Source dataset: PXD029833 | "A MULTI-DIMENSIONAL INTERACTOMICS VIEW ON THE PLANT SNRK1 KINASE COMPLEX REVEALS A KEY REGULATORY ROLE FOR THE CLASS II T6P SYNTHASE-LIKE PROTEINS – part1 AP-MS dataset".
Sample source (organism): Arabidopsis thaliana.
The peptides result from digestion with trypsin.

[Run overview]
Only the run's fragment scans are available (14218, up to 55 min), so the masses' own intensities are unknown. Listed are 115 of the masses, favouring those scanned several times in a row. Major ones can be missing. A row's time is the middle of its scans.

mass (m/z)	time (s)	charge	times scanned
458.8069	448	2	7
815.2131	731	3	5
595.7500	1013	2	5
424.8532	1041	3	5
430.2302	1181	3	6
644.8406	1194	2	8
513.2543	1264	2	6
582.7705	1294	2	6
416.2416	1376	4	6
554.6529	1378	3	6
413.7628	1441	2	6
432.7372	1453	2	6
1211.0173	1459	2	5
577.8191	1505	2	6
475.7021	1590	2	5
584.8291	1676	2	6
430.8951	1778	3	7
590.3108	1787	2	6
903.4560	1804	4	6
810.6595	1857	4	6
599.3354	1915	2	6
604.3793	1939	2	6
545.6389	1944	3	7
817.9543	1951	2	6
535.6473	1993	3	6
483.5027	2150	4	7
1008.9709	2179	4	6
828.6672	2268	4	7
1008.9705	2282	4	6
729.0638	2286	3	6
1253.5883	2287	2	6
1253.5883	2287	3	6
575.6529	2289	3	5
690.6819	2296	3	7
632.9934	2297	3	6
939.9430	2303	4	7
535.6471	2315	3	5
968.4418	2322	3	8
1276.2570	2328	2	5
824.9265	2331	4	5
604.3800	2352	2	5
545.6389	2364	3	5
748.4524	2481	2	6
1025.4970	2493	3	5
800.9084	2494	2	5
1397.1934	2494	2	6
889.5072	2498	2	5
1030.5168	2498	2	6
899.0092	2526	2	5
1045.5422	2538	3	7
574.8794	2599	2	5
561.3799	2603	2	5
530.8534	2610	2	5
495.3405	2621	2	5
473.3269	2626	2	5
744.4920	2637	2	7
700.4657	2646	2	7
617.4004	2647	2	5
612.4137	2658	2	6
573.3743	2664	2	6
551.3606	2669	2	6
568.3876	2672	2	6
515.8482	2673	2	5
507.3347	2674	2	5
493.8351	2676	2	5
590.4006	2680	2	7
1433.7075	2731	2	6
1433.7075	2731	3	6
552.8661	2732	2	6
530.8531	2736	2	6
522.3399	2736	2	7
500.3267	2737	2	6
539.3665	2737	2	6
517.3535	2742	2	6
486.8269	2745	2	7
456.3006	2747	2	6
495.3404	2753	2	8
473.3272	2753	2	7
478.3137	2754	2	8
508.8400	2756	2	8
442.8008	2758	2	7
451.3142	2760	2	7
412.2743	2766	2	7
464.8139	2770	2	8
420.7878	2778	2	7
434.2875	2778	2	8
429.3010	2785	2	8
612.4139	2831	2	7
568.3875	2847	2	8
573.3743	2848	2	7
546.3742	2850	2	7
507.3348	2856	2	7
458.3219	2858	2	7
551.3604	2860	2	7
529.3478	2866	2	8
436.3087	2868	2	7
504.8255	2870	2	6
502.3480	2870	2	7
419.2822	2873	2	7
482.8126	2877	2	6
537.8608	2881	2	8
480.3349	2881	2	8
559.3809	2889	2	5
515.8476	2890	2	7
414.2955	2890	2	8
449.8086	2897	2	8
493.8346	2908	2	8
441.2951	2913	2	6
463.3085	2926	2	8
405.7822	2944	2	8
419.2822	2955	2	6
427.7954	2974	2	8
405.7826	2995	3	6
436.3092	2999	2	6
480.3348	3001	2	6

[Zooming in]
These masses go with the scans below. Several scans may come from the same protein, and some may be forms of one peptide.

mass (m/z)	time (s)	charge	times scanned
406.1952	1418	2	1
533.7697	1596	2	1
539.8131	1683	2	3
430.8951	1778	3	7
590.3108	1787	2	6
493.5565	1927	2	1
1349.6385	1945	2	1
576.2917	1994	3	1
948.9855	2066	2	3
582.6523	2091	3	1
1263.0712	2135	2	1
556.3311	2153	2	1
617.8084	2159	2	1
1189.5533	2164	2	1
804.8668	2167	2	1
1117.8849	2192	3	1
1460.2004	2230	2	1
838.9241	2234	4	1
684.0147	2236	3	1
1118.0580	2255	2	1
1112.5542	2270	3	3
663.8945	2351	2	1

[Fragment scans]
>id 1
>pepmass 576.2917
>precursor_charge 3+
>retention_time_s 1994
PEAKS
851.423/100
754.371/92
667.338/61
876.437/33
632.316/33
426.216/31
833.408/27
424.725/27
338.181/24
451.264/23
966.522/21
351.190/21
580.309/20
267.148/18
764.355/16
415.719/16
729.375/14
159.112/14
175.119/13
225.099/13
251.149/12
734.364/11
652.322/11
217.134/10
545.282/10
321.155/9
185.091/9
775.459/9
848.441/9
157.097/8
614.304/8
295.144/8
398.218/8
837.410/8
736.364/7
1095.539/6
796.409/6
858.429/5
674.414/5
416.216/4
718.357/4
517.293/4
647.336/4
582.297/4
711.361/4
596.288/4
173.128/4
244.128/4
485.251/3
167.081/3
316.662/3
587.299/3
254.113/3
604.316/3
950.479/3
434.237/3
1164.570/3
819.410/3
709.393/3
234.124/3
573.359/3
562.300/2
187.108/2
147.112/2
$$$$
Likeliest peptide: FFLHSPFPSSEIYR - high
Protein: Probable alpha,alpha-trehalose-phosphate synthase [UDP-forming] 8 (TPS8, Q0WUI9) (or a close relative)
Ions assigned: y_1 (175.119); y_2 (338.181); y_3 (451.264); y_4 (580.309); y_5 (667.338); y_6 (754.371); y_7 (851.423); y_7^2+ (426.216); y_9 (1095.539); b_2 (295.144); b_4 (545.282); b_5 (632.316); b_5^2+ (316.662); b_6 (729.375); b_7 (876.437); y_2-NH3 (321.155); y_3-NH3 (434.237); y_4-H2O (562.300); y_6-H2O (736.364); y_7-H2O (833.408); y_10-H2O (1164.570); b_5-H2O (614.304); b_6-H2O (711.361); b_7-H2O (858.429); a_2 (267.148); a_4 (517.293); a_7 (848.441); int. SP-CO (157.097); int. SP-H2O (167.081); int. SP (185.091); int. HS (225.099); int. LH (251.149); int. FLH (398.218); int. FLHS (485.251)

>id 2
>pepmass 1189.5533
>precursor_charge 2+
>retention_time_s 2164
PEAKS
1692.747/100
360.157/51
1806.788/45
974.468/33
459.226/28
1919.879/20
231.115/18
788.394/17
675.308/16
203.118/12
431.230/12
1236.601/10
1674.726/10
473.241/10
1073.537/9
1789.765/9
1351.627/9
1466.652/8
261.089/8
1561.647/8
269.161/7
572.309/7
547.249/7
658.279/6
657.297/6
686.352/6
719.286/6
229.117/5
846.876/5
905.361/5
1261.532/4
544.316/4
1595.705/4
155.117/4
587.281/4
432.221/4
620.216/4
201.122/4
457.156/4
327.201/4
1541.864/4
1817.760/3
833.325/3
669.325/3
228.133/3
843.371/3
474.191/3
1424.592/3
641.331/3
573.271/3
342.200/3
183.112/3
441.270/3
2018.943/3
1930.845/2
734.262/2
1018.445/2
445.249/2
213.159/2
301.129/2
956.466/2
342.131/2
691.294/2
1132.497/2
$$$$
Likeliest peptide: VMEVINPEDDYVWIQDYHL - high
Protein: Probable alpha,alpha-trehalose-phosphate synthase [UDP-forming] 8 (TPS8, Q0WUI9)
Ions assigned: y_2 (269.161); y_3 (432.221); y_4 (547.249); y_5 (675.308); y_6 (788.394); y_7 (974.468); y_8 (1073.537); y_9 (1236.601); y_10 (1351.627); y_11 (1466.652); y_12 (1595.705); y_13 (1692.747); y_13^2+ (846.876); y_14 (1806.788); y_15 (1919.879); y_16 (2018.943); b_2 (231.115); b_3 (360.157); b_4 (459.226); b_5 (572.309); b_6 (686.352); y_5-H2O (657.297); y_5-NH3 (658.279); y_7-H2O (956.466); y_13-H2O (1674.726); y_14-NH3 (1789.765); b_6-NH3 (669.325); a_2 (203.118); a_4 (431.230); a_5 (544.316); int. EV-CO (201.122); int. VI (213.159); int. IN (228.133); int. EV (229.117); int. ME (261.089); int. YH (301.129); int. VIN (327.201); int. PED (342.131); int. EVI (342.200); int. PEDD (457.156); int. MEVI (473.241); int. PEDDY (620.216); int. PEDDYV (719.286)

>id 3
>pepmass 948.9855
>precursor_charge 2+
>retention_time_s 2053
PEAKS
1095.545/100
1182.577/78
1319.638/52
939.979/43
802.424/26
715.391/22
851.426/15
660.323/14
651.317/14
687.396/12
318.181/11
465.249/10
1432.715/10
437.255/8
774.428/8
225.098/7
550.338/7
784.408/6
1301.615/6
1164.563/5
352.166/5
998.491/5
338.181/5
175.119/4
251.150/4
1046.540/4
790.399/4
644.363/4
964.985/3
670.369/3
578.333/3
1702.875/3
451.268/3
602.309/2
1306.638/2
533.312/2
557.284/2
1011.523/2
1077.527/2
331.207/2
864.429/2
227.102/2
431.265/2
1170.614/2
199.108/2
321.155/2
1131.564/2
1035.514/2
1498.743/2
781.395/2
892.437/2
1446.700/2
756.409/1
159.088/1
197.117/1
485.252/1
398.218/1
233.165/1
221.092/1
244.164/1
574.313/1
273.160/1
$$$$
Against scan 1, this peptide measures about 170.10 Da heavier. Recurring here: scan 1's y_1, y_2, y_3, y_7 and y_9. Shifted by that mass: that scan's b_2 to 465.249 (b_4 here), b_4 to 715.391 (b_6 here), b_5 to 802.424 (b_7 here), b_7 to 1046.540 (b_9 here).
Likeliest peptide: LGFFLHSPFPSSEIYR - high
Protein: Probable alpha,alpha-trehalose-phosphate synthase [UDP-forming] 8 (TPS8, Q0WUI9) (or a close relative)
Ions assigned: y_1 (175.119); y_2 (338.181); y_3 (451.268); y_7 (851.426); y_8 (998.491); y_9 (1095.545); y_10 (1182.577); y_11 (1319.638); y_11^2+ (660.323); y_12 (1432.715); y_13^2+ (790.399); y_15^2+ (892.437); b_3 (318.181); b_4 (465.249); b_5 (578.333); b_6 (715.391); b_7 (802.424); b_9 (1046.540); b_13 (1446.700); y_2-NH3 (321.155); y_9-H2O (1077.527); y_10-H2O (1164.563); y_11-H2O (1301.615); y_11-H2O^2+ (651.317); y_13-H2O^2+ (781.395); b_7-H2O (784.408); a_4 (437.255); a_5 (550.338); a_6 (687.396); a_7 (774.428); p-H2O^2+ (939.979); int. HS (225.098); int. LH (251.150); int. GFF (352.166); int. FLH (398.218); int. FLHS (485.252)

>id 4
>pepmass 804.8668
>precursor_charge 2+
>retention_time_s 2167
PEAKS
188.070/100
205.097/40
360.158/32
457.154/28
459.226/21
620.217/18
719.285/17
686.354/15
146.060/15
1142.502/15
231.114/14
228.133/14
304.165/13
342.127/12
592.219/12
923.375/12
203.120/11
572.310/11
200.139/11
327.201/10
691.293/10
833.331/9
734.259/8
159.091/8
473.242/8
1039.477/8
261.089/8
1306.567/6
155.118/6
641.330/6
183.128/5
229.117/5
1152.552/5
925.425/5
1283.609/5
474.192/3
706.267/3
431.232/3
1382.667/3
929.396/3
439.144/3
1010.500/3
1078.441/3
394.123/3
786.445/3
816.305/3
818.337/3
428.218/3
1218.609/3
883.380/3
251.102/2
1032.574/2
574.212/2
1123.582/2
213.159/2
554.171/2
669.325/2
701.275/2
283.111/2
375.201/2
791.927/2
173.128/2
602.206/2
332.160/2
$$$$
Relative to scan 2, this peptide measures about 769.37 Da lighter. The peaks in common include scan 2's b_2, b_3, b_4, b_5 and b_6. Moved by the same mass: that scan's y_7 to 205.097 (y_1 here), y_8 to 304.165 (y_2 here), y_13 to 923.375 (y_7 here).
Likeliest peptide: VMEVINPEDDYVW - high
Protein: Probable alpha,alpha-trehalose-phosphate synthase [UDP-forming] 8 (TPS8, Q0WUI9)
Ions assigned: y_1 (205.097); y_2 (304.165); y_7 (923.375); b_2 (231.114); b_3 (360.158); b_4 (459.226); b_5 (572.310); b_6 (686.354); b_10 (1142.502); b_6-NH3 (669.325); a_2 (203.120); a_3 (332.160); a_4 (431.232); int. VIN (327.201); int. PED (342.127); int. DDY (394.123); int. PEDD (457.154); int. MEVI (473.242); int. PEDDY (620.217); int. PEDDYV (719.285); immonium W (159.091)

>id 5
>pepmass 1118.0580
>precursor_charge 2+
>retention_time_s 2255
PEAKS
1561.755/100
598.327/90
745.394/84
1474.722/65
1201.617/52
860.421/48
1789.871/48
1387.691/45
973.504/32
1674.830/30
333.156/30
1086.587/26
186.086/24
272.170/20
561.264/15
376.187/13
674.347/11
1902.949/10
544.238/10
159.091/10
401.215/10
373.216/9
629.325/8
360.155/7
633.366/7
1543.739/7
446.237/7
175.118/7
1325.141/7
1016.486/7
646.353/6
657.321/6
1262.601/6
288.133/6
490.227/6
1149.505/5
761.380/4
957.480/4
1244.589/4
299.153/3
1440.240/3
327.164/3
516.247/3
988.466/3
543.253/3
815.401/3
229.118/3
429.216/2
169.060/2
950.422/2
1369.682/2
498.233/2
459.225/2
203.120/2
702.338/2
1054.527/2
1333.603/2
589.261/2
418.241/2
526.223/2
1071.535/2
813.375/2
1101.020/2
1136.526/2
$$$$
Likeliest peptide: ANFLDLSSWDLLDFPQTPR - high
Protein: Probable alpha,alpha-trehalose-phosphate synthase [UDP-forming] 8 (TPS8, Q0WUI9)
Ions assigned: y_1 (175.118); y_2 (272.170); y_3 (373.216); y_5 (598.327); y_6 (745.394); y_7 (860.421); y_8 (973.504); y_9 (1086.587); y_10 (1201.617); y_11 (1387.691); y_12 (1474.722); y_13 (1561.755); y_14 (1674.830); y_15 (1789.871); y_16 (1902.949); b_2 (186.086); b_3 (333.156); b_4 (446.237); b_5 (561.264); b_6 (674.347); b_7 (761.380); b_10 (1149.505); b_11 (1262.601); y_11-H2O (1369.682); y_13-H2O (1543.739); b_2-NH3 (169.060); b_4-NH3 (429.216); b_5-H2O (543.253); b_5-NH3 (544.238); b_6-NH3 (657.321); b_9-H2O (1016.486); b_11-H2O (1244.589); a_4 (418.241); a_6 (646.353); int. LD (229.118); int. PQT (327.164); int. DFP (360.155); int. FLD (376.187); int. NFLD (490.227); immonium W (159.091)

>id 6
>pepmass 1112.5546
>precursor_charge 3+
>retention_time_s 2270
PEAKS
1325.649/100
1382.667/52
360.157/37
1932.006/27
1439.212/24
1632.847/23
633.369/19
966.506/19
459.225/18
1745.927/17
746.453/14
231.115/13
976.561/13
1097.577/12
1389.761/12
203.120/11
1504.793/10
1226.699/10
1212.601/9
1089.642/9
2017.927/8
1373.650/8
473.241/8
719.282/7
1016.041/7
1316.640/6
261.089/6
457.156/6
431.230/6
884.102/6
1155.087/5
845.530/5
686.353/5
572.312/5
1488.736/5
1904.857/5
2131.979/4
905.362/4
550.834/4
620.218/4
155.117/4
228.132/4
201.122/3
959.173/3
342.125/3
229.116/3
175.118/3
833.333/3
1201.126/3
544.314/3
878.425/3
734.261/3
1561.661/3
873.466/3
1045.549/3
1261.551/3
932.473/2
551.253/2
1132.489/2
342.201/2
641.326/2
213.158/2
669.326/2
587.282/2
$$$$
Relative to scan 2, the neutral mass is about 957.55 Da heavier. Recurring here: scan 2's b_2, b_3, b_4, b_5 and b_6. Moved by the same mass: that scan's y_2 to 1226.699 (y_10 here), y_3 to 1389.761 (y_11 here), y_4 to 1504.793 (y_12 here), y_5 to 1632.847 (y_13 here), y_6 to 1745.927 (y_14 here).
Likeliest peptide: VMEVINPEDDYVWIQDYHLMVLPTFLR - high
Protein: Probable alpha,alpha-trehalose-phosphate synthase [UDP-forming] 8 (TPS8, Q0WUI9)
Ions assigned: y_1 (175.118); y_5 (633.369); y_6 (746.453); y_8 (976.561); y_9 (1089.642); y_10 (1226.699); y_11 (1389.761); y_12 (1504.793); y_13 (1632.847); y_14 (1745.927); y_14^2+ (873.466); y_15 (1932.006); y_15^2+ (966.506); y_16^2+ (1016.041); y_17^2+ (1097.577); y_18^2+ (1155.087); y_19^2+ (1212.601); y_21^2+ (1325.649); y_22^2+ (1382.667); y_23^2+ (1439.212); y_24^2+ (1488.736); b_2 (231.115); b_3 (360.157); b_4 (459.225); b_5 (572.312); b_6 (686.353); y_21-H2O^2+ (1316.640); b_6-NH3 (669.326); a_2 (203.120); a_4 (431.230); a_5 (544.314); int. EV-CO (201.122); int. VI (213.158); int. IN (228.132); int. EV (229.116); int. ME (261.089); int. PED (342.125); int. EVI (342.201); int. PEDD (457.156); int. MEVI (473.241); int. PEDDY (620.218); int. PEDDYV (719.282)

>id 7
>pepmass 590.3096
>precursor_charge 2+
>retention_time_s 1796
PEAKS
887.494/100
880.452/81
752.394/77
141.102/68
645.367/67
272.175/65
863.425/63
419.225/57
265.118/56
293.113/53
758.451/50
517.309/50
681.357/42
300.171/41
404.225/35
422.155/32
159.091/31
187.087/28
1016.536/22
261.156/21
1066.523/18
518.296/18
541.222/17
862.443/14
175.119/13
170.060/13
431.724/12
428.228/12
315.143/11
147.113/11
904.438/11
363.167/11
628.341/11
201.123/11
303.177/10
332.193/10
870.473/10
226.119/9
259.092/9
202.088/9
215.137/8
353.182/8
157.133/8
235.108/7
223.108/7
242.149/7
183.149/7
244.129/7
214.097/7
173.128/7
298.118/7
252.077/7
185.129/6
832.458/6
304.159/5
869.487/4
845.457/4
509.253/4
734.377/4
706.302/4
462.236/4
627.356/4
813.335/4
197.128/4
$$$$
Likeliest peptide: LWQAYVSANK - high
Protein: Probable alpha,alpha-trehalose-phosphate synthase [UDP-forming] 8 (TPS8, Q0WUI9) (or a close relative)
Ions assigned: y_1 (147.113); y_2 (261.156); y_3 (332.193); y_4 (419.225); y_5 (518.296); y_6 (681.357); y_7 (752.394); y_8 (880.452); y_9 (1066.523); b_2 (300.171); b_3 (428.228); y_2-NH3 (244.129); y_7-H2O (734.377); y_8-H2O (862.443); y_8-NH3 (863.425); y_8-H2O^2+ (431.724); a_2 (272.175); int. AY (235.108); int. WQ (315.143); int. QAY (363.167); int. QAYV (462.236); immonium W (159.091)

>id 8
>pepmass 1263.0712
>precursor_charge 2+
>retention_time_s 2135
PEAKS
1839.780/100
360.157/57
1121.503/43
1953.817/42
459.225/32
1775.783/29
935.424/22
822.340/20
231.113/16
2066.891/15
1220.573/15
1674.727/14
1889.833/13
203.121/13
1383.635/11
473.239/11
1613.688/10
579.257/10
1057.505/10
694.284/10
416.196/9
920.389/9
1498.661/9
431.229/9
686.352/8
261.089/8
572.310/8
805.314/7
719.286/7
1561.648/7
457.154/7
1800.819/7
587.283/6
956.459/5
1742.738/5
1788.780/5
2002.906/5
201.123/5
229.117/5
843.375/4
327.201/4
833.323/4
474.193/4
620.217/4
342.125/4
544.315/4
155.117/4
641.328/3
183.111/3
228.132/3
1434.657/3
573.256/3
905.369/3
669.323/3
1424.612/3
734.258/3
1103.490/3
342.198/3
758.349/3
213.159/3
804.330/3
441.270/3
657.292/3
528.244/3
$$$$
Against scan 2, the neutral mass is about 147.04 Da heavier. Shared peaks include that scan's b_2, b_3, b_4, b_5 and b_6. Shifted by that mass: that scan's y_2 to 416.196 (y_3 here), y_3 to 579.257 (y_4 here), y_4 to 694.284 (y_5 here), y_5 to 822.340 (y_6 here), y_6 to 935.424 (y_7 here).
Likeliest peptide: VMEVINPEDDYVWIQDYHLM[Oxidation] - high
Protein: Probable alpha,alpha-trehalose-phosphate synthase [UDP-forming] 8 (TPS8, Q0WUI9)
Ions assigned: y_3 (416.196); y_4 (579.257); y_5 (694.284); y_6 (822.340); y_7 (935.424); y_8 (1121.503); y_9 (1220.573); y_10 (1383.635); y_11 (1498.661); y_12 (1613.688); y_13 (1742.738); y_14 (1839.780); y_14^2+ (920.389); y_15 (1953.817); y_16 (2066.891); b_2 (231.113); b_3 (360.157); b_4 (459.225); b_5 (572.310); b_6 (686.352); y_6-CH4SO (758.349); y_6-H2O (804.330); y_6-NH3 (805.314); y_8-CH4SO (1057.505); y_8-H2O (1103.490); y_11-CH4SO (1434.657); y_14-CH4SO (1775.783); y_15-CH4SO (1889.833); y_16-CH4SO (2002.906); b_6-NH3 (669.323); a_2 (203.121); a_4 (431.229); a_5 (544.315); int. EV-CO (201.123); int. VI (213.159); int. IN (228.132); int. EV (229.117); int. ME (261.089); int. VIN (327.201); int. PED (342.125); int. PEDD (457.154); int. MEVI (473.239); int. PEDDY (620.217); int. PEDDYV (719.286)

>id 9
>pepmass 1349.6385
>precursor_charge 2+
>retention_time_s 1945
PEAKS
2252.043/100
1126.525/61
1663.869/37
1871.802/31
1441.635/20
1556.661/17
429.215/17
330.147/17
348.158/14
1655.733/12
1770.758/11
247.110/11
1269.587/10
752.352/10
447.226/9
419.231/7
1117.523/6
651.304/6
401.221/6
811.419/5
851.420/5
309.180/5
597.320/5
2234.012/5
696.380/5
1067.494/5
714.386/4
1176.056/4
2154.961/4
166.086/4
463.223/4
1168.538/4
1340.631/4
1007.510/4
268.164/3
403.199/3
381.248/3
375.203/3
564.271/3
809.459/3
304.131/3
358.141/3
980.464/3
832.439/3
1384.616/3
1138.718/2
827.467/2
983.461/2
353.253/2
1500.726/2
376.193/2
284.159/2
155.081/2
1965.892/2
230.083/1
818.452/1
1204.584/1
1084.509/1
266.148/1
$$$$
Likeliest peptide: VM[Oxidation]TVPGIITDVDGDTTSEVTSTSGGSR - high
Protein: Probable alpha,alpha-trehalose-phosphate synthase [UDP-forming] 8 (TPS8, Q0WUI9)
Ions assigned: y_4 (376.193); y_5 (463.223); y_6 (564.271); y_7 (651.304); y_8 (752.352); y_9 (851.420); y_10 (980.464); y_11 (1067.494); y_12 (1168.538); y_13 (1269.587); y_14 (1384.616); y_15 (1441.635); y_16 (1556.661); y_17 (1655.733); y_18 (1770.758); y_19 (1871.802); y_23 (2252.043); y_23^2+ (1126.525); y_24^2+ (1176.056); b_2 (247.110); b_3 (348.158); b_4 (447.226); b_7 (714.386); b_8 (827.467); y_23-H2O^2+ (1117.523); b_3-CH4SO (284.159); b_3-H2O (330.147); b_4-H2O (429.215); b_8-H2O (809.459); a_4 (419.231); p-H2O^2+ (1340.631); int. PG (155.081); int. PGI (268.164); int. PGII (381.248); int. PGIITD (597.320)

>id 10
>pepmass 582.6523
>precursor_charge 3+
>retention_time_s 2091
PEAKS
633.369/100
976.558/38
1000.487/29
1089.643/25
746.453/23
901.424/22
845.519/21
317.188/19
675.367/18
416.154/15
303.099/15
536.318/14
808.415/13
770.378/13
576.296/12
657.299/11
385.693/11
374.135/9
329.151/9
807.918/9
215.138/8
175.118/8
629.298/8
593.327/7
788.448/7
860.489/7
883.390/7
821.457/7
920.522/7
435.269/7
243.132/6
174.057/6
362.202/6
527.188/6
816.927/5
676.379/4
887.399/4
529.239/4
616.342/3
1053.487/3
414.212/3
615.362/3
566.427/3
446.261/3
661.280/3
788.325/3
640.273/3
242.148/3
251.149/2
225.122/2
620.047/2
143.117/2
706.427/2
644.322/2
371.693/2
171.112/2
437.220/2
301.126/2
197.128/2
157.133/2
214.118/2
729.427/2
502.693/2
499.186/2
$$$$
Against scan 6, this peptide measures about 1589.71 Da lighter. Shared peaks include scan 6's y_1, y_5, y_6, y_8 and y_9.
Likeliest peptide: IQDYHLMVLPTFLR - high
Protein: Probable alpha,alpha-trehalose-phosphate synthase [UDP-forming] 8 (TPS8, Q0WUI9)
Ions assigned: y_1 (175.118); y_3 (435.269); y_4 (536.318); y_5 (633.369); y_5^2+ (317.188); y_6 (746.453); y_7 (845.519); y_8 (976.558); y_9 (1089.643); y_13^2+ (816.927); b_2 (242.148); b_5 (657.299); b_5^2+ (329.151); b_6 (770.378); b_6^2+ (385.693); b_7 (901.424); b_8 (1000.487); y_5-H2O (615.362); y_5-NH3 (616.342); y_6-NH3 (729.427); y_13-H2O^2+ (807.918); y_13-NH3^2+ (808.415); b_2-NH3 (225.122); b_5-NH3 (640.273); a_5 (629.298); int. HL (251.149); int. YH (301.126); int. YHL (414.212); int. DYH (416.154); int. DYHL (529.239)

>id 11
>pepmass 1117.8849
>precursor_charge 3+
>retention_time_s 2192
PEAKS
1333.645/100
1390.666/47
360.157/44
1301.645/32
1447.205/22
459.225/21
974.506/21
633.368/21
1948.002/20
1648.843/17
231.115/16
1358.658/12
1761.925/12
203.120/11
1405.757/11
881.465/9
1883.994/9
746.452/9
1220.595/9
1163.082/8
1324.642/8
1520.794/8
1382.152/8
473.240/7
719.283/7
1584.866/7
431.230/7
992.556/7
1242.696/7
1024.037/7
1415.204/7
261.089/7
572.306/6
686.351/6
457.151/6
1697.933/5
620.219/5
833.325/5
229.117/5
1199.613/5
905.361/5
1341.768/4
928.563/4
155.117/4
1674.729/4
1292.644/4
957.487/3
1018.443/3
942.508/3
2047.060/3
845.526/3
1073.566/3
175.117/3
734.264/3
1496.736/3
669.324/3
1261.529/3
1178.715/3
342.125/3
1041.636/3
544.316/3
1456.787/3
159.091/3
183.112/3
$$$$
Relative to scan 6, the neutral mass is about 15.99 Da heavier. The peaks in common include scan 6's b_2, b_3, b_4, b_5, b_6, y_1, y_5 and y_6. Shifted by that mass: scan 6's y_8 to 992.556, y_10 to 1242.696, y_11 to 1405.757, y_12 to 1520.794, y_13 to 1648.843.
Likeliest peptide: VMEVINPEDDYVWIQDYHLM[Oxidation]VLPTFLR - high
Protein: Probable alpha,alpha-trehalose-phosphate synthase [UDP-forming] 8 (TPS8, Q0WUI9)
Ions assigned: y_1 (175.117); y_5 (633.368); y_6 (746.452); y_7 (845.526); y_8 (992.556); y_10 (1242.696); y_11 (1405.757); y_12 (1520.794); y_13 (1648.843); y_14 (1761.925); y_14^2+ (881.465); y_15 (1948.002); y_15^2+ (974.506); y_16 (2047.060); y_16^2+ (1024.037); y_18^2+ (1163.082); y_19^2+ (1220.595); y_21^2+ (1333.645); y_22^2+ (1390.666); y_23^2+ (1447.205); y_24^2+ (1496.736); b_2 (231.115); b_3 (360.157); b_4 (459.225); b_5 (572.306); b_6 (686.351); y_9-CH4SO (1041.636); y_9-H2O^2+ (544.316); y_11-CH4SO (1341.768); y_12-CH4SO (1456.787); y_14-CH4SO (1697.933); y_15-CH4SO (1883.994); y_15-CH4SO^2+ (942.508); y_21-CH4SO^2+ (1301.645); y_21-H2O^2+ (1324.642); y_22-CH4SO^2+ (1358.658); y_22-NH3^2+ (1382.152); y_23-CH4SO^2+ (1415.204); b_6-NH3 (669.324); a_2 (203.120); a_4 (431.230); int. EV (229.117); int. ME (261.089); int. PED (342.125); int. PEDD (457.151); int. MEVI (473.240); int. PEDDY (620.219); int. PEDDYV (719.283); immonium W (159.091)

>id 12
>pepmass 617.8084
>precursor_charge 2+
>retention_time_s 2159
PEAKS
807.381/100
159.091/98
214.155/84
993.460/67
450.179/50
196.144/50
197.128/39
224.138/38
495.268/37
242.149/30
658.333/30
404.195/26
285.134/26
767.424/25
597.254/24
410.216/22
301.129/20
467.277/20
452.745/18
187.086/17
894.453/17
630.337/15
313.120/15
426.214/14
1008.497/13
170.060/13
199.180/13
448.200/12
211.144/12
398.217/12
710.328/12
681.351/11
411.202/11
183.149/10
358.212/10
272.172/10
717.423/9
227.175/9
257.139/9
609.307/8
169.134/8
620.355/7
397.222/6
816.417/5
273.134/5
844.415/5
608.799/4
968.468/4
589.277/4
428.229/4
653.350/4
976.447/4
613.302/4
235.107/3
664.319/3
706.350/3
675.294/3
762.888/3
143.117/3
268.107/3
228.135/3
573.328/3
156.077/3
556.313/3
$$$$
Likeliest peptide: QIWPLFHYM - low; else QLWPLFHYM - low
The sequence fits with Ile and with Leu.
Protein: Probable alpha,alpha-trehalose-phosphate synthase [UDP-forming] 8 (TPS8, Q0WUI9) (or a close relative)
Ions assigned for the leading candidate: y_2 (313.120); y_3 (450.179); y_5 (710.328); y_6 (807.381); y_6^2+ (404.195); y_7 (993.460); b_2 (242.149); b_3 (428.229); b_2-H2O (224.138); b_3-H2O (410.216); b_3-NH3 (411.202); b_5-H2O (620.355); b_6-H2O (767.424); b_7-H2O^2+ (452.745); a_2 (214.155); p-H2O^2+ (608.799); int. PL-CO (183.149); int. PL (211.144); int. FH-CO (257.139); int. HY-CO (273.134); int. FH (285.134); int. HY (301.129); int. PLF (358.212); int. IWP (397.222); int. LFH (398.217); int. PLFH (495.268); int. PLFHY (658.333); immonium W (159.091)

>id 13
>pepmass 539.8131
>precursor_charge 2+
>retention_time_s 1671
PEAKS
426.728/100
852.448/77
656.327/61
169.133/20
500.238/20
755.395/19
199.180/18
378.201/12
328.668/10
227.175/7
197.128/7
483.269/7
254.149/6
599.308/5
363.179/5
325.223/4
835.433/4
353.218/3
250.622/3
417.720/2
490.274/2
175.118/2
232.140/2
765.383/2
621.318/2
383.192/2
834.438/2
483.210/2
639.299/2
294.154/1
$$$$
Likeliest peptide: ILPVGVHMGR - high
Protein: Probable alpha,alpha-trehalose-phosphate synthase [UDP-forming] 8 (TPS8, Q0WUI9)
Ions assigned: y_1 (175.118); y_2 (232.140); y_3 (363.179); y_4 (500.238); y_5 (599.308); y_6 (656.327); y_6^2+ (328.668); y_7 (755.395); y_7^2+ (378.201); y_8 (852.448); y_8^2+ (426.728); y_9^2+ (483.269); b_2 (227.175); y_4-NH3 (483.210); y_6-NH3 (639.299); a_2 (199.180); int. PV-CO (169.133); int. PV (197.128); int. PVG (254.149); int. GVH (294.154); int. PVGV (353.218); int. PVGVH (490.274); int. PVGVHM (621.318)

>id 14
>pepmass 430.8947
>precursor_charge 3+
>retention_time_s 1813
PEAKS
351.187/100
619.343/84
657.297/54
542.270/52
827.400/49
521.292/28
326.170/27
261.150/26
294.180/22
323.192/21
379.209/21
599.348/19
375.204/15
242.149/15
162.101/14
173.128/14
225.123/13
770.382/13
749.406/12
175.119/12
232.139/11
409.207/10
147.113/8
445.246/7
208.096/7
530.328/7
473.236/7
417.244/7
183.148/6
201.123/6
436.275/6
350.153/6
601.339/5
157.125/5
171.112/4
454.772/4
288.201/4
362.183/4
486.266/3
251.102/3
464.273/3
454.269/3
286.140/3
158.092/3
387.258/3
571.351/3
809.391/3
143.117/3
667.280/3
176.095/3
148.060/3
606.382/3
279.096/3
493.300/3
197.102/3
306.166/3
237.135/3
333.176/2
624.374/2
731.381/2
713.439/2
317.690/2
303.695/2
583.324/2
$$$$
Likeliest peptide: RGHIGLDYFGR - high
Protein: Probable alpha,alpha-trehalose-phosphate synthase [UDP-forming] 8 (TPS8, Q0WUI9) (or a close relative)
Ions assigned: y_1 (175.119); y_2 (232.139); y_3 (379.209); y_4 (542.270); y_5 (657.297); y_6 (770.382); y_7 (827.400); b_3 (351.187); b_3^2+ (176.095); b_4 (464.273); b_5 (521.292); b_5^2+ (261.150); b_6^2+ (317.690); b_7 (749.406); b_7^2+ (375.204); y_1-NH3 (158.092); y_3-NH3 (362.183); y_7-H2O (809.391); b_2-NH3 (197.102); b_3-H2O (333.176); a_3 (323.192); a_4 (436.275); a_5 (493.300); int. IG-CO (143.117); int. IG (171.112); int. DY-CO (251.102); int. DY (279.096); int. GLD (286.140)

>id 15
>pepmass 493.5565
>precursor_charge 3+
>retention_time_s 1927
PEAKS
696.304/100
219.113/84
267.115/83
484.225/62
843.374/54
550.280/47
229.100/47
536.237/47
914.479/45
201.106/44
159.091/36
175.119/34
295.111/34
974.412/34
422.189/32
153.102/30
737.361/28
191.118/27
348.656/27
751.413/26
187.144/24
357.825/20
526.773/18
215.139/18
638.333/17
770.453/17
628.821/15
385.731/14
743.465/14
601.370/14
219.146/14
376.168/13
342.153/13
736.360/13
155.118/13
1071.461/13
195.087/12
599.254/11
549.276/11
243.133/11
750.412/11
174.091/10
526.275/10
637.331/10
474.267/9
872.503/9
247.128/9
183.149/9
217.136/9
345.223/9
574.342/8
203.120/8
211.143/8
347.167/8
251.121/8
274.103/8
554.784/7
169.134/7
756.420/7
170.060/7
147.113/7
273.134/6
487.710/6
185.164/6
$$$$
Likeliest peptide: YMLPMFPDHGDR - high
Protein: Probable alpha,alpha-trehalose-phosphate synthase [UDP-forming] 8 (TPS8, Q0WUI9) (or a close relative)
Ions assigned: y_1 (175.119); y_3 (347.167); y_4 (484.225); y_5 (599.254); y_6 (696.304); y_6^2+ (348.656); y_7 (843.374); y_7^2+ (422.189); y_8 (974.412); y_8^2+ (487.710); y_9 (1071.461); y_9^2+ (536.237); y_9^3+ (357.825); b_2 (295.111); a_2 (267.115); int. PMF (376.168)

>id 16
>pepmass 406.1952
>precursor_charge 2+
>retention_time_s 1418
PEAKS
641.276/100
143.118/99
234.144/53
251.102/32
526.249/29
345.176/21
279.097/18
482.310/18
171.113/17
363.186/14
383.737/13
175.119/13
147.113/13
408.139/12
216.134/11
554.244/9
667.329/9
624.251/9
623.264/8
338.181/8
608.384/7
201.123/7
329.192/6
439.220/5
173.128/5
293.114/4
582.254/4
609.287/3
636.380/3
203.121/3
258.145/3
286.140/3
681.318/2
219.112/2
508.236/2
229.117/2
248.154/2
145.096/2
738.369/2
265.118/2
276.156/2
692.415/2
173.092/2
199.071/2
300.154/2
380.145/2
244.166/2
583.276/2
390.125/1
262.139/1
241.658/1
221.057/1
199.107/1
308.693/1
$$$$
Likeliest peptide: GLDYESK - high
Protein: Probable alpha,alpha-trehalose-phosphate synthase [UDP-forming] 8 (TPS8, Q0WUI9) (or a close relative)
Ions assigned: y_1 (147.113); y_2 (234.144); y_3 (363.186); y_4 (526.249); y_5 (641.276); b_2 (171.113); b_3 (286.140); y_2-H2O (216.134); y_3-H2O (345.176); y_4-H2O (508.236); y_5-H2O (623.264); y_5-NH3 (624.251); a_2 (143.118); a_3 (258.145); int. LD-CO (201.123); int. LD (229.117); int. DY-CO (251.102); int. YE-CO (265.118); int. DY (279.097); int. YE (293.114); int. YES (380.145); int. DYE (408.139)

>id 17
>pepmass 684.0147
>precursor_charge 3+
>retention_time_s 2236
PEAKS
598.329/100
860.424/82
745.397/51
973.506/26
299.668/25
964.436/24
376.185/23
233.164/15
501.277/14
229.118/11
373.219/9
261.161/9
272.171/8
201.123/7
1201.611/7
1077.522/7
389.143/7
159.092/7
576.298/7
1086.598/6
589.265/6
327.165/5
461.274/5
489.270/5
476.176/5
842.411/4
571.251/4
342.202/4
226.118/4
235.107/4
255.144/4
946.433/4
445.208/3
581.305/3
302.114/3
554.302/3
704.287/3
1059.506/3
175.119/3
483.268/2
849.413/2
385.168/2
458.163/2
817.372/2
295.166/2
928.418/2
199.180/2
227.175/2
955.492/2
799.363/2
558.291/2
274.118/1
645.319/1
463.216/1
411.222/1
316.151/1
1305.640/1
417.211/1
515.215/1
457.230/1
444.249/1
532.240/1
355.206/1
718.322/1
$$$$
Against scan 5, the neutral mass is about 185.08 Da lighter. The peaks in common include that scan's y_2, y_3, y_5, y_6, y_7, y_8, y_9 and y_10. Shifted by that mass: that scan's b_4 to 261.161 (b_2 here), b_5 to 376.185 (b_3 here), b_6 to 489.270 (b_4 here), b_7 to 576.298 (b_5 here), b_10 to 964.436 (b_8 here).
Likeliest peptide: FLDLSSWDLLDFPQTPR - high
Protein: Probable alpha,alpha-trehalose-phosphate synthase [UDP-forming] 8 (TPS8, Q0WUI9)
Ions assigned: y_1 (175.119); y_2 (272.171); y_3 (373.219); y_4 (501.277); y_5 (598.329); y_5^2+ (299.668); y_6 (745.397); y_7 (860.424); y_8 (973.506); y_9 (1086.598); y_10 (1201.611); b_2 (261.161); b_3 (376.185); b_4 (489.270); b_5 (576.298); b_7 (849.413); b_8 (964.436); b_9 (1077.522); b_11 (1305.640); y_2-NH3 (255.144); y_3-H2O (355.206); y_4-H2O (483.268); y_5-NH3 (581.305); y_7-H2O (842.411); y_8-H2O (955.492); b_5-H2O (558.291); b_6-H2O (645.319); b_8-H2O (946.433); b_9-H2O (1059.506); a_2 (233.164); a_4 (461.274); int. LL-CO (199.180); int. LS (201.123); int. PQ (226.118); int. LL (227.175); int. LD (229.118); int. SW (274.118); int. WD (302.114); int. DLS (316.151); int. PQT (327.165); int. LDL (342.202); int. SWD (389.143); int. DLLD (457.230); int. SSWD (476.176); immonium W (159.092)

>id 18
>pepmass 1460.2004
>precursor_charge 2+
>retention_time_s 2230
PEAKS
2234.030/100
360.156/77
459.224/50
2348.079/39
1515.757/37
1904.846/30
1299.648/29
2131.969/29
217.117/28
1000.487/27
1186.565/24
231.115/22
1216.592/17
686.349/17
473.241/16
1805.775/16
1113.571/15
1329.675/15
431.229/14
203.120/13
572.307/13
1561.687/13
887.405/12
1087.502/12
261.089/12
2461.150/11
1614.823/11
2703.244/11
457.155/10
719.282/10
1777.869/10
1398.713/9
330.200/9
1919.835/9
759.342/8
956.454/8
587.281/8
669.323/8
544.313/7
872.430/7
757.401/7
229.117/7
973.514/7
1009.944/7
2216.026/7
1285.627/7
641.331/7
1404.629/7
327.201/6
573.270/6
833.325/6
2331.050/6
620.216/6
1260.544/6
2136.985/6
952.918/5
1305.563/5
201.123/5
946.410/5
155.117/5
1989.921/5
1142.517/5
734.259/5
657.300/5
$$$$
Relative to scan 6, this peptide measures about 416.26 Da lighter. The peaks in common include that scan's b_2, b_3, b_4, b_5 and b_6. Shifted by that mass: scan 6's y_5 to 217.117 (y_2 here), y_6 to 330.200 (y_3 here), y_11 to 973.514 (y_8 here), y_13 to 1216.592 (y_10 here), y_14 to 1329.675 (y_11 here).
Likeliest peptide: VMEVINPEDDYVWIQDYHLMVLPT - high
Protein: Probable alpha,alpha-trehalose-phosphate synthase [UDP-forming] 8 (TPS8, Q0WUI9)
Ions assigned: y_2 (217.117); y_3 (330.200); y_8 (973.514); y_10 (1216.592); y_11 (1329.675); y_12 (1515.757); y_13 (1614.823); y_14 (1777.869); y_17 (2136.985); y_18 (2234.030); y_19 (2348.079); y_20 (2461.150); b_2 (231.115); b_3 (360.156); b_4 (459.224); b_5 (572.307); b_6 (686.349); b_11 (1305.563); b_12 (1404.629); b_22 (2703.244); y_16-H2O (1989.921); y_18-H2O (2216.026); y_19-NH3 (2331.050); b_6-NH3 (669.323); a_2 (203.120); a_4 (431.229); a_5 (544.313); int. EV-CO (201.123); int. EV (229.117); int. ME (261.089); int. VIN (327.201); int. PEDD (457.155); int. MEVI (473.241); int. PEDDY (620.216); int. PEDDYV (719.282)

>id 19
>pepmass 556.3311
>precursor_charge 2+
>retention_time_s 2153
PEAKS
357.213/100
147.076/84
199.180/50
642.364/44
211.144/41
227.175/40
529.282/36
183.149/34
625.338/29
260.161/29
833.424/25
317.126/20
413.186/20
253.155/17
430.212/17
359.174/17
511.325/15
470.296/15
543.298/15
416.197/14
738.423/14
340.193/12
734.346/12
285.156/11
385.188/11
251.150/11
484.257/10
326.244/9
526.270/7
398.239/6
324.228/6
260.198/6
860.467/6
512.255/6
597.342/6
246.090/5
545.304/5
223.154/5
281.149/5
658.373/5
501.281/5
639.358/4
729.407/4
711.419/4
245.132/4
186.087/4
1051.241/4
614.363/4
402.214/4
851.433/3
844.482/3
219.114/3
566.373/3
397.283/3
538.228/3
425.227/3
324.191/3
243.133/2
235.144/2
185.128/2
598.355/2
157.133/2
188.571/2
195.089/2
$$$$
Likeliest peptide: IIVANMLPLQ - high
Protein: Probable alpha,alpha-trehalose-phosphate synthase [UDP-forming] 8 (TPS8, Q0WUI9) (or a close relative)
Ions assigned: y_1 (147.076); y_2 (260.161); y_3 (357.213); y_4 (470.296); b_2 (227.175); b_3 (326.244); b_4 (397.283); b_5 (511.325); b_6 (642.364); y_2-NH3 (243.133); b_6-NH3 (625.338); b_7-NH3 (738.423); a_2 (199.180); int. LP-CO (183.149); int. AN (186.087); int. LP (211.144); int. ML (245.132); int. NM (246.090); int. VAN (285.156); int. ANM (317.126); int. LPL (324.228); int. NML (359.174); int. IVAN (398.239); int. VANM (416.197); int. ANML (430.212)

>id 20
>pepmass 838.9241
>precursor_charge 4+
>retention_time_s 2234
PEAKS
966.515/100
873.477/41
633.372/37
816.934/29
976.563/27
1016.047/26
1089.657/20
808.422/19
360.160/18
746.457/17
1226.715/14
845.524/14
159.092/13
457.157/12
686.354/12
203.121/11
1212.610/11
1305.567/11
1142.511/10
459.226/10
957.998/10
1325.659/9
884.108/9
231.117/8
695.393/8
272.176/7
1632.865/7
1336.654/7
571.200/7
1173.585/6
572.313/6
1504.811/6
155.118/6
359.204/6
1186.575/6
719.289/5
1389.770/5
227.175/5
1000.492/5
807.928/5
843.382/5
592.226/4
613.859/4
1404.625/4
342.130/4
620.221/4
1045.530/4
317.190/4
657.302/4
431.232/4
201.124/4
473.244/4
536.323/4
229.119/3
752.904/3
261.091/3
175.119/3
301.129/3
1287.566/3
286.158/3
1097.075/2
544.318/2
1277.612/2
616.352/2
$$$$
Likeliest peptide: VMEVINP[Oxidation]EDDYVWIQDYHLMVLPTFLR as its M+1 isotope - fairly high; else VMEVINPEDDYVW[Oxidation]IQDYHLMVLPTFLR as its M+1 isotope - very low
The fragments leave the site open.
Protein: Probable alpha,alpha-trehalose-phosphate synthase [UDP-forming] 8 (TPS8, Q0WUI9)
Ions assigned for the leading candidate: y_1 (175.119); y_4 (536.323); y_5 (633.372); y_5^2+ (317.190); y_6 (746.457); y_7 (845.524); y_8 (976.563); y_9 (1089.657); y_10 (1226.715); y_10^2+ (613.859); y_11 (1389.770); y_11^2+ (695.393); y_12 (1504.811); y_12^2+ (752.904); y_13 (1632.865); y_13^2+ (816.934); y_14^2+ (873.477); y_15^2+ (966.515); y_16^2+ (1016.047); y_19^2+ (1212.610); b_2 (231.117); b_3 (360.160); b_4 (459.226); b_5 (572.313); b_6 (686.354); y_5-NH3 (616.352); y_13-H2O^2+ (807.928); y_13-NH3^2+ (808.422); y_15-NH3^2+ (957.998); a_2 (203.121); a_4 (431.232); a_5 (544.318); int. EV-CO (201.124); int. EV (229.119); int. ME (261.091); int. YH (301.129); int. MEVI (473.244); immonium W (159.092)

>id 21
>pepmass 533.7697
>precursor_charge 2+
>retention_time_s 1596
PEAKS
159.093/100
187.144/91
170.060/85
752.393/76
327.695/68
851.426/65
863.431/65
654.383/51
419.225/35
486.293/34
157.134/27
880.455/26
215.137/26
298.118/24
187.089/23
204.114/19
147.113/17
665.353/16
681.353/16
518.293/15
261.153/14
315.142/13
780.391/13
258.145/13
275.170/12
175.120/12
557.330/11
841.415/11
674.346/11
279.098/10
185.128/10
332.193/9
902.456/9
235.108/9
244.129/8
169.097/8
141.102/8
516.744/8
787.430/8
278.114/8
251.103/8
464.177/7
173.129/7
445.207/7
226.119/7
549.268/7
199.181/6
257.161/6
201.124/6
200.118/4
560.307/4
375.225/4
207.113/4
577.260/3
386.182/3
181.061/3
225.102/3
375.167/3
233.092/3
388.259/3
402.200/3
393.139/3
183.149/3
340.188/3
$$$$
Against scan 7, this peptide measures about 113.08 Da lighter. Recurring here: that scan's y_1, y_2, y_3, y_4, y_5, y_6, y_7 and y_8. Moved by the same mass: scan 7's b_3 to 315.142 (b_2 here).
Likeliest peptide: WQAYVSANK - high
Protein: Probable alpha,alpha-trehalose-phosphate synthase [UDP-forming] 8 (TPS8, Q0WUI9) (or a close relative)
Ions assigned: y_1 (147.113); y_2 (261.153); y_3 (332.193); y_4 (419.225); y_5 (518.293); y_6 (681.353); y_7 (752.393); y_8 (880.455); b_2 (315.142); b_3 (386.182); y_2-NH3 (244.129); y_4-NH3 (402.200); y_8-NH3 (863.431); b_2-NH3 (298.118); int. VSA (258.145); immonium W (159.093)

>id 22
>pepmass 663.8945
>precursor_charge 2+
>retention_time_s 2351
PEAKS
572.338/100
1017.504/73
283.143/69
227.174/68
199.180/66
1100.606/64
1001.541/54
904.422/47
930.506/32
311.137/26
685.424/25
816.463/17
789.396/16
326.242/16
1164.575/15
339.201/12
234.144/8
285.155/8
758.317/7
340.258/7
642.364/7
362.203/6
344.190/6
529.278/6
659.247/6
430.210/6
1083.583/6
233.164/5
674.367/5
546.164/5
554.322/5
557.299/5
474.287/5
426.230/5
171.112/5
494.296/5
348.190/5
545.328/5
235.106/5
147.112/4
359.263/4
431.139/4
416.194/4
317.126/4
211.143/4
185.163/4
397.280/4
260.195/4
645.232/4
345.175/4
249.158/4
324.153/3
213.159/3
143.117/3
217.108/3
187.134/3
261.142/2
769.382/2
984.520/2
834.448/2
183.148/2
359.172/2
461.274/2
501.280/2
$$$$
Against scan 19, the neutral mass is about 215.13 Da heavier. Recurring here: that scan's b_2, b_3, b_4 and b_6. Moved by the same mass: scan 19's y_1 to 362.203 (y_3 here), y_3 to 572.338 (y_5 here), y_4 to 685.424 (y_6 here).
Likeliest peptide: IIVANMLPLQSK - high
Protein: Probable alpha,alpha-trehalose-phosphate synthase [UDP-forming] 8 (TPS8, Q0WUI9)
Ions assigned: y_1 (147.112); y_2 (234.144); y_3 (362.203); y_5 (572.338); y_6 (685.424); y_7 (816.463); y_8 (930.506); y_9 (1001.541); y_9^2+ (501.280); y_10 (1100.606); b_2 (227.174); b_3 (326.242); b_4 (397.280); b_6 (642.364); y_3-H2O (344.190); y_3-NH3 (345.175); y_5-H2O (554.322); y_9-NH3 (984.520); y_10-NH3 (1083.583); b_5-NH3 (494.296); a_2 (199.180); int. VA-CO (143.117); int. VA (171.112); int. LP-CO (183.148); int. IV-CO (185.163); int. LP (211.143); int. IV (213.159); int. VAN (285.155); int. ANM (317.126); int. PLQ (339.201); int. NML (359.172); int. VANM (416.194); int. PLQS (426.230); int. ANML (430.210)
Looks chimeric with: YFLDDEADVLK, charge 2, m/z 664.32; its peaks: y_2 (260.195); b_2 (311.137); y_3 (359.263); y_4 (474.287); y_5 (545.328); y_6 (674.367); y_7 (789.396); y_8 (904.422); y_9 (1017.504); y_10 (1164.575)

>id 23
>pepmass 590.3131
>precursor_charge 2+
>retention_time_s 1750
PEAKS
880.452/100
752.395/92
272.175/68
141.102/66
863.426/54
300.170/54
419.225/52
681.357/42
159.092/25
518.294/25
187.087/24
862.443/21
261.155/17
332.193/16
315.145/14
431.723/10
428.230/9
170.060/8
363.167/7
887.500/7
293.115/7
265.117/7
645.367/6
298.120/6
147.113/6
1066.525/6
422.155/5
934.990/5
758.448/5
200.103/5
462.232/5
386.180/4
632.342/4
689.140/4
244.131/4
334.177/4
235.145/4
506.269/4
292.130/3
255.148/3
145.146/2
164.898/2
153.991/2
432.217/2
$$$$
Same precursor as scan 7. Recurring here: scan 7's y_2, y_3, y_4, y_5, y_6, y_7, y_8 and y_9.
Likeliest peptide: LWQAYVSANK - high
Protein: Probable alpha,alpha-trehalose-phosphate synthase [UDP-forming] 8 (TPS8, Q0WUI9) (or a close relative)
Ions assigned: y_1 (147.113); y_2 (261.155); y_3 (332.193); y_4 (419.225); y_5 (518.294); y_6 (681.357); y_7 (752.395); y_8 (880.452); y_9 (1066.525); b_2 (300.170); b_3 (428.230); y_2-NH3 (244.131); y_8-H2O (862.443); y_8-NH3 (863.426); y_8-H2O^2+ (431.723); y_8-NH3^2+ (432.217); a_2 (272.175); int. QA (200.103); int. WQ (315.145); int. AYV (334.177); int. QAY (363.167); int. WQA (386.180); int. QAYV (462.232); immonium W (159.092)

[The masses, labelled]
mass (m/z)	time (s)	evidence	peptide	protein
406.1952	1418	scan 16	GLDYESK	TPS8 (or a close relative)
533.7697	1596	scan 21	WQAYVSANK	TPS8 (or a close relative)
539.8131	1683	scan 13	ILPVGVHMGR	TPS8
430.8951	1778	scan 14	RGHIGLDYFGR	TPS8 (or a close relative)
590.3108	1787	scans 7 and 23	LWQAYVSANK	TPS8 (or a close relative)
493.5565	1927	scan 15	YMLPMFPDHGDR	TPS8 (or a close relative)
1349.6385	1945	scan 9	VM[Oxidation]TVPGIITDVDGDTTSEVTSTSGGSR	TPS8
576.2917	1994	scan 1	FFLHSPFPSSEIYR	TPS8 (or a close relative)
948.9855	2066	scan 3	LGFFLHSPFPSSEIYR	TPS8 (or a close relative)
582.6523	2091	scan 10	IQDYHLMVLPTFLR	TPS8
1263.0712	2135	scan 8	VMEVINPEDDYVWIQDYHLM[Oxidation]	TPS8
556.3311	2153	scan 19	IIVANMLPLQ	TPS8 (or a close relative)
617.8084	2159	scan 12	QIWPLFHYM (I or L uncertain)	TPS8 (or a close relative)
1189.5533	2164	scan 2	VMEVINPEDDYVWIQDYHL	TPS8
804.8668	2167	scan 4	VMEVINPEDDYVW	TPS8
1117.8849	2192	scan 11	VMEVINPEDDYVWIQDYHLM[Oxidation]VLPTFLR	TPS8
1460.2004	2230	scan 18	VMEVINPEDDYVWIQDYHLMVLPT	TPS8
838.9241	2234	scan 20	VMEVINP[Oxidation]EDDYVWIQDYHLMVLPTFLR as its M+1 isotope (site uncertain)	TPS8
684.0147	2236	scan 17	FLDLSSWDLLDFPQTPR	TPS8
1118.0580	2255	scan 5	ANFLDLSSWDLLDFPQTPR	TPS8
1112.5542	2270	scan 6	VMEVINPEDDYVWIQDYHLMVLPTFLR	TPS8
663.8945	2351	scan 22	IIVANMLPLQSK	TPS8

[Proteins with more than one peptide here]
- Scans 1, 2, 3, 4, 5, 6, 7, 8, 9, 10, 11, 12, 13, 14, 15, 16, 17, 18, 19, 20, 21, 22 and 23: 20 peptides of Probable alpha,alpha-trehalose-phosphate synthase [UDP-forming] 8 (TPS8, Q0WUI9). These scans cover residues 7-25, 30-56, 60-71, 151-169, 174-183, 189-215, 223-238, 276-293 and 299-308 of its 856 residues. 9 of the peptides could also come from a close relative.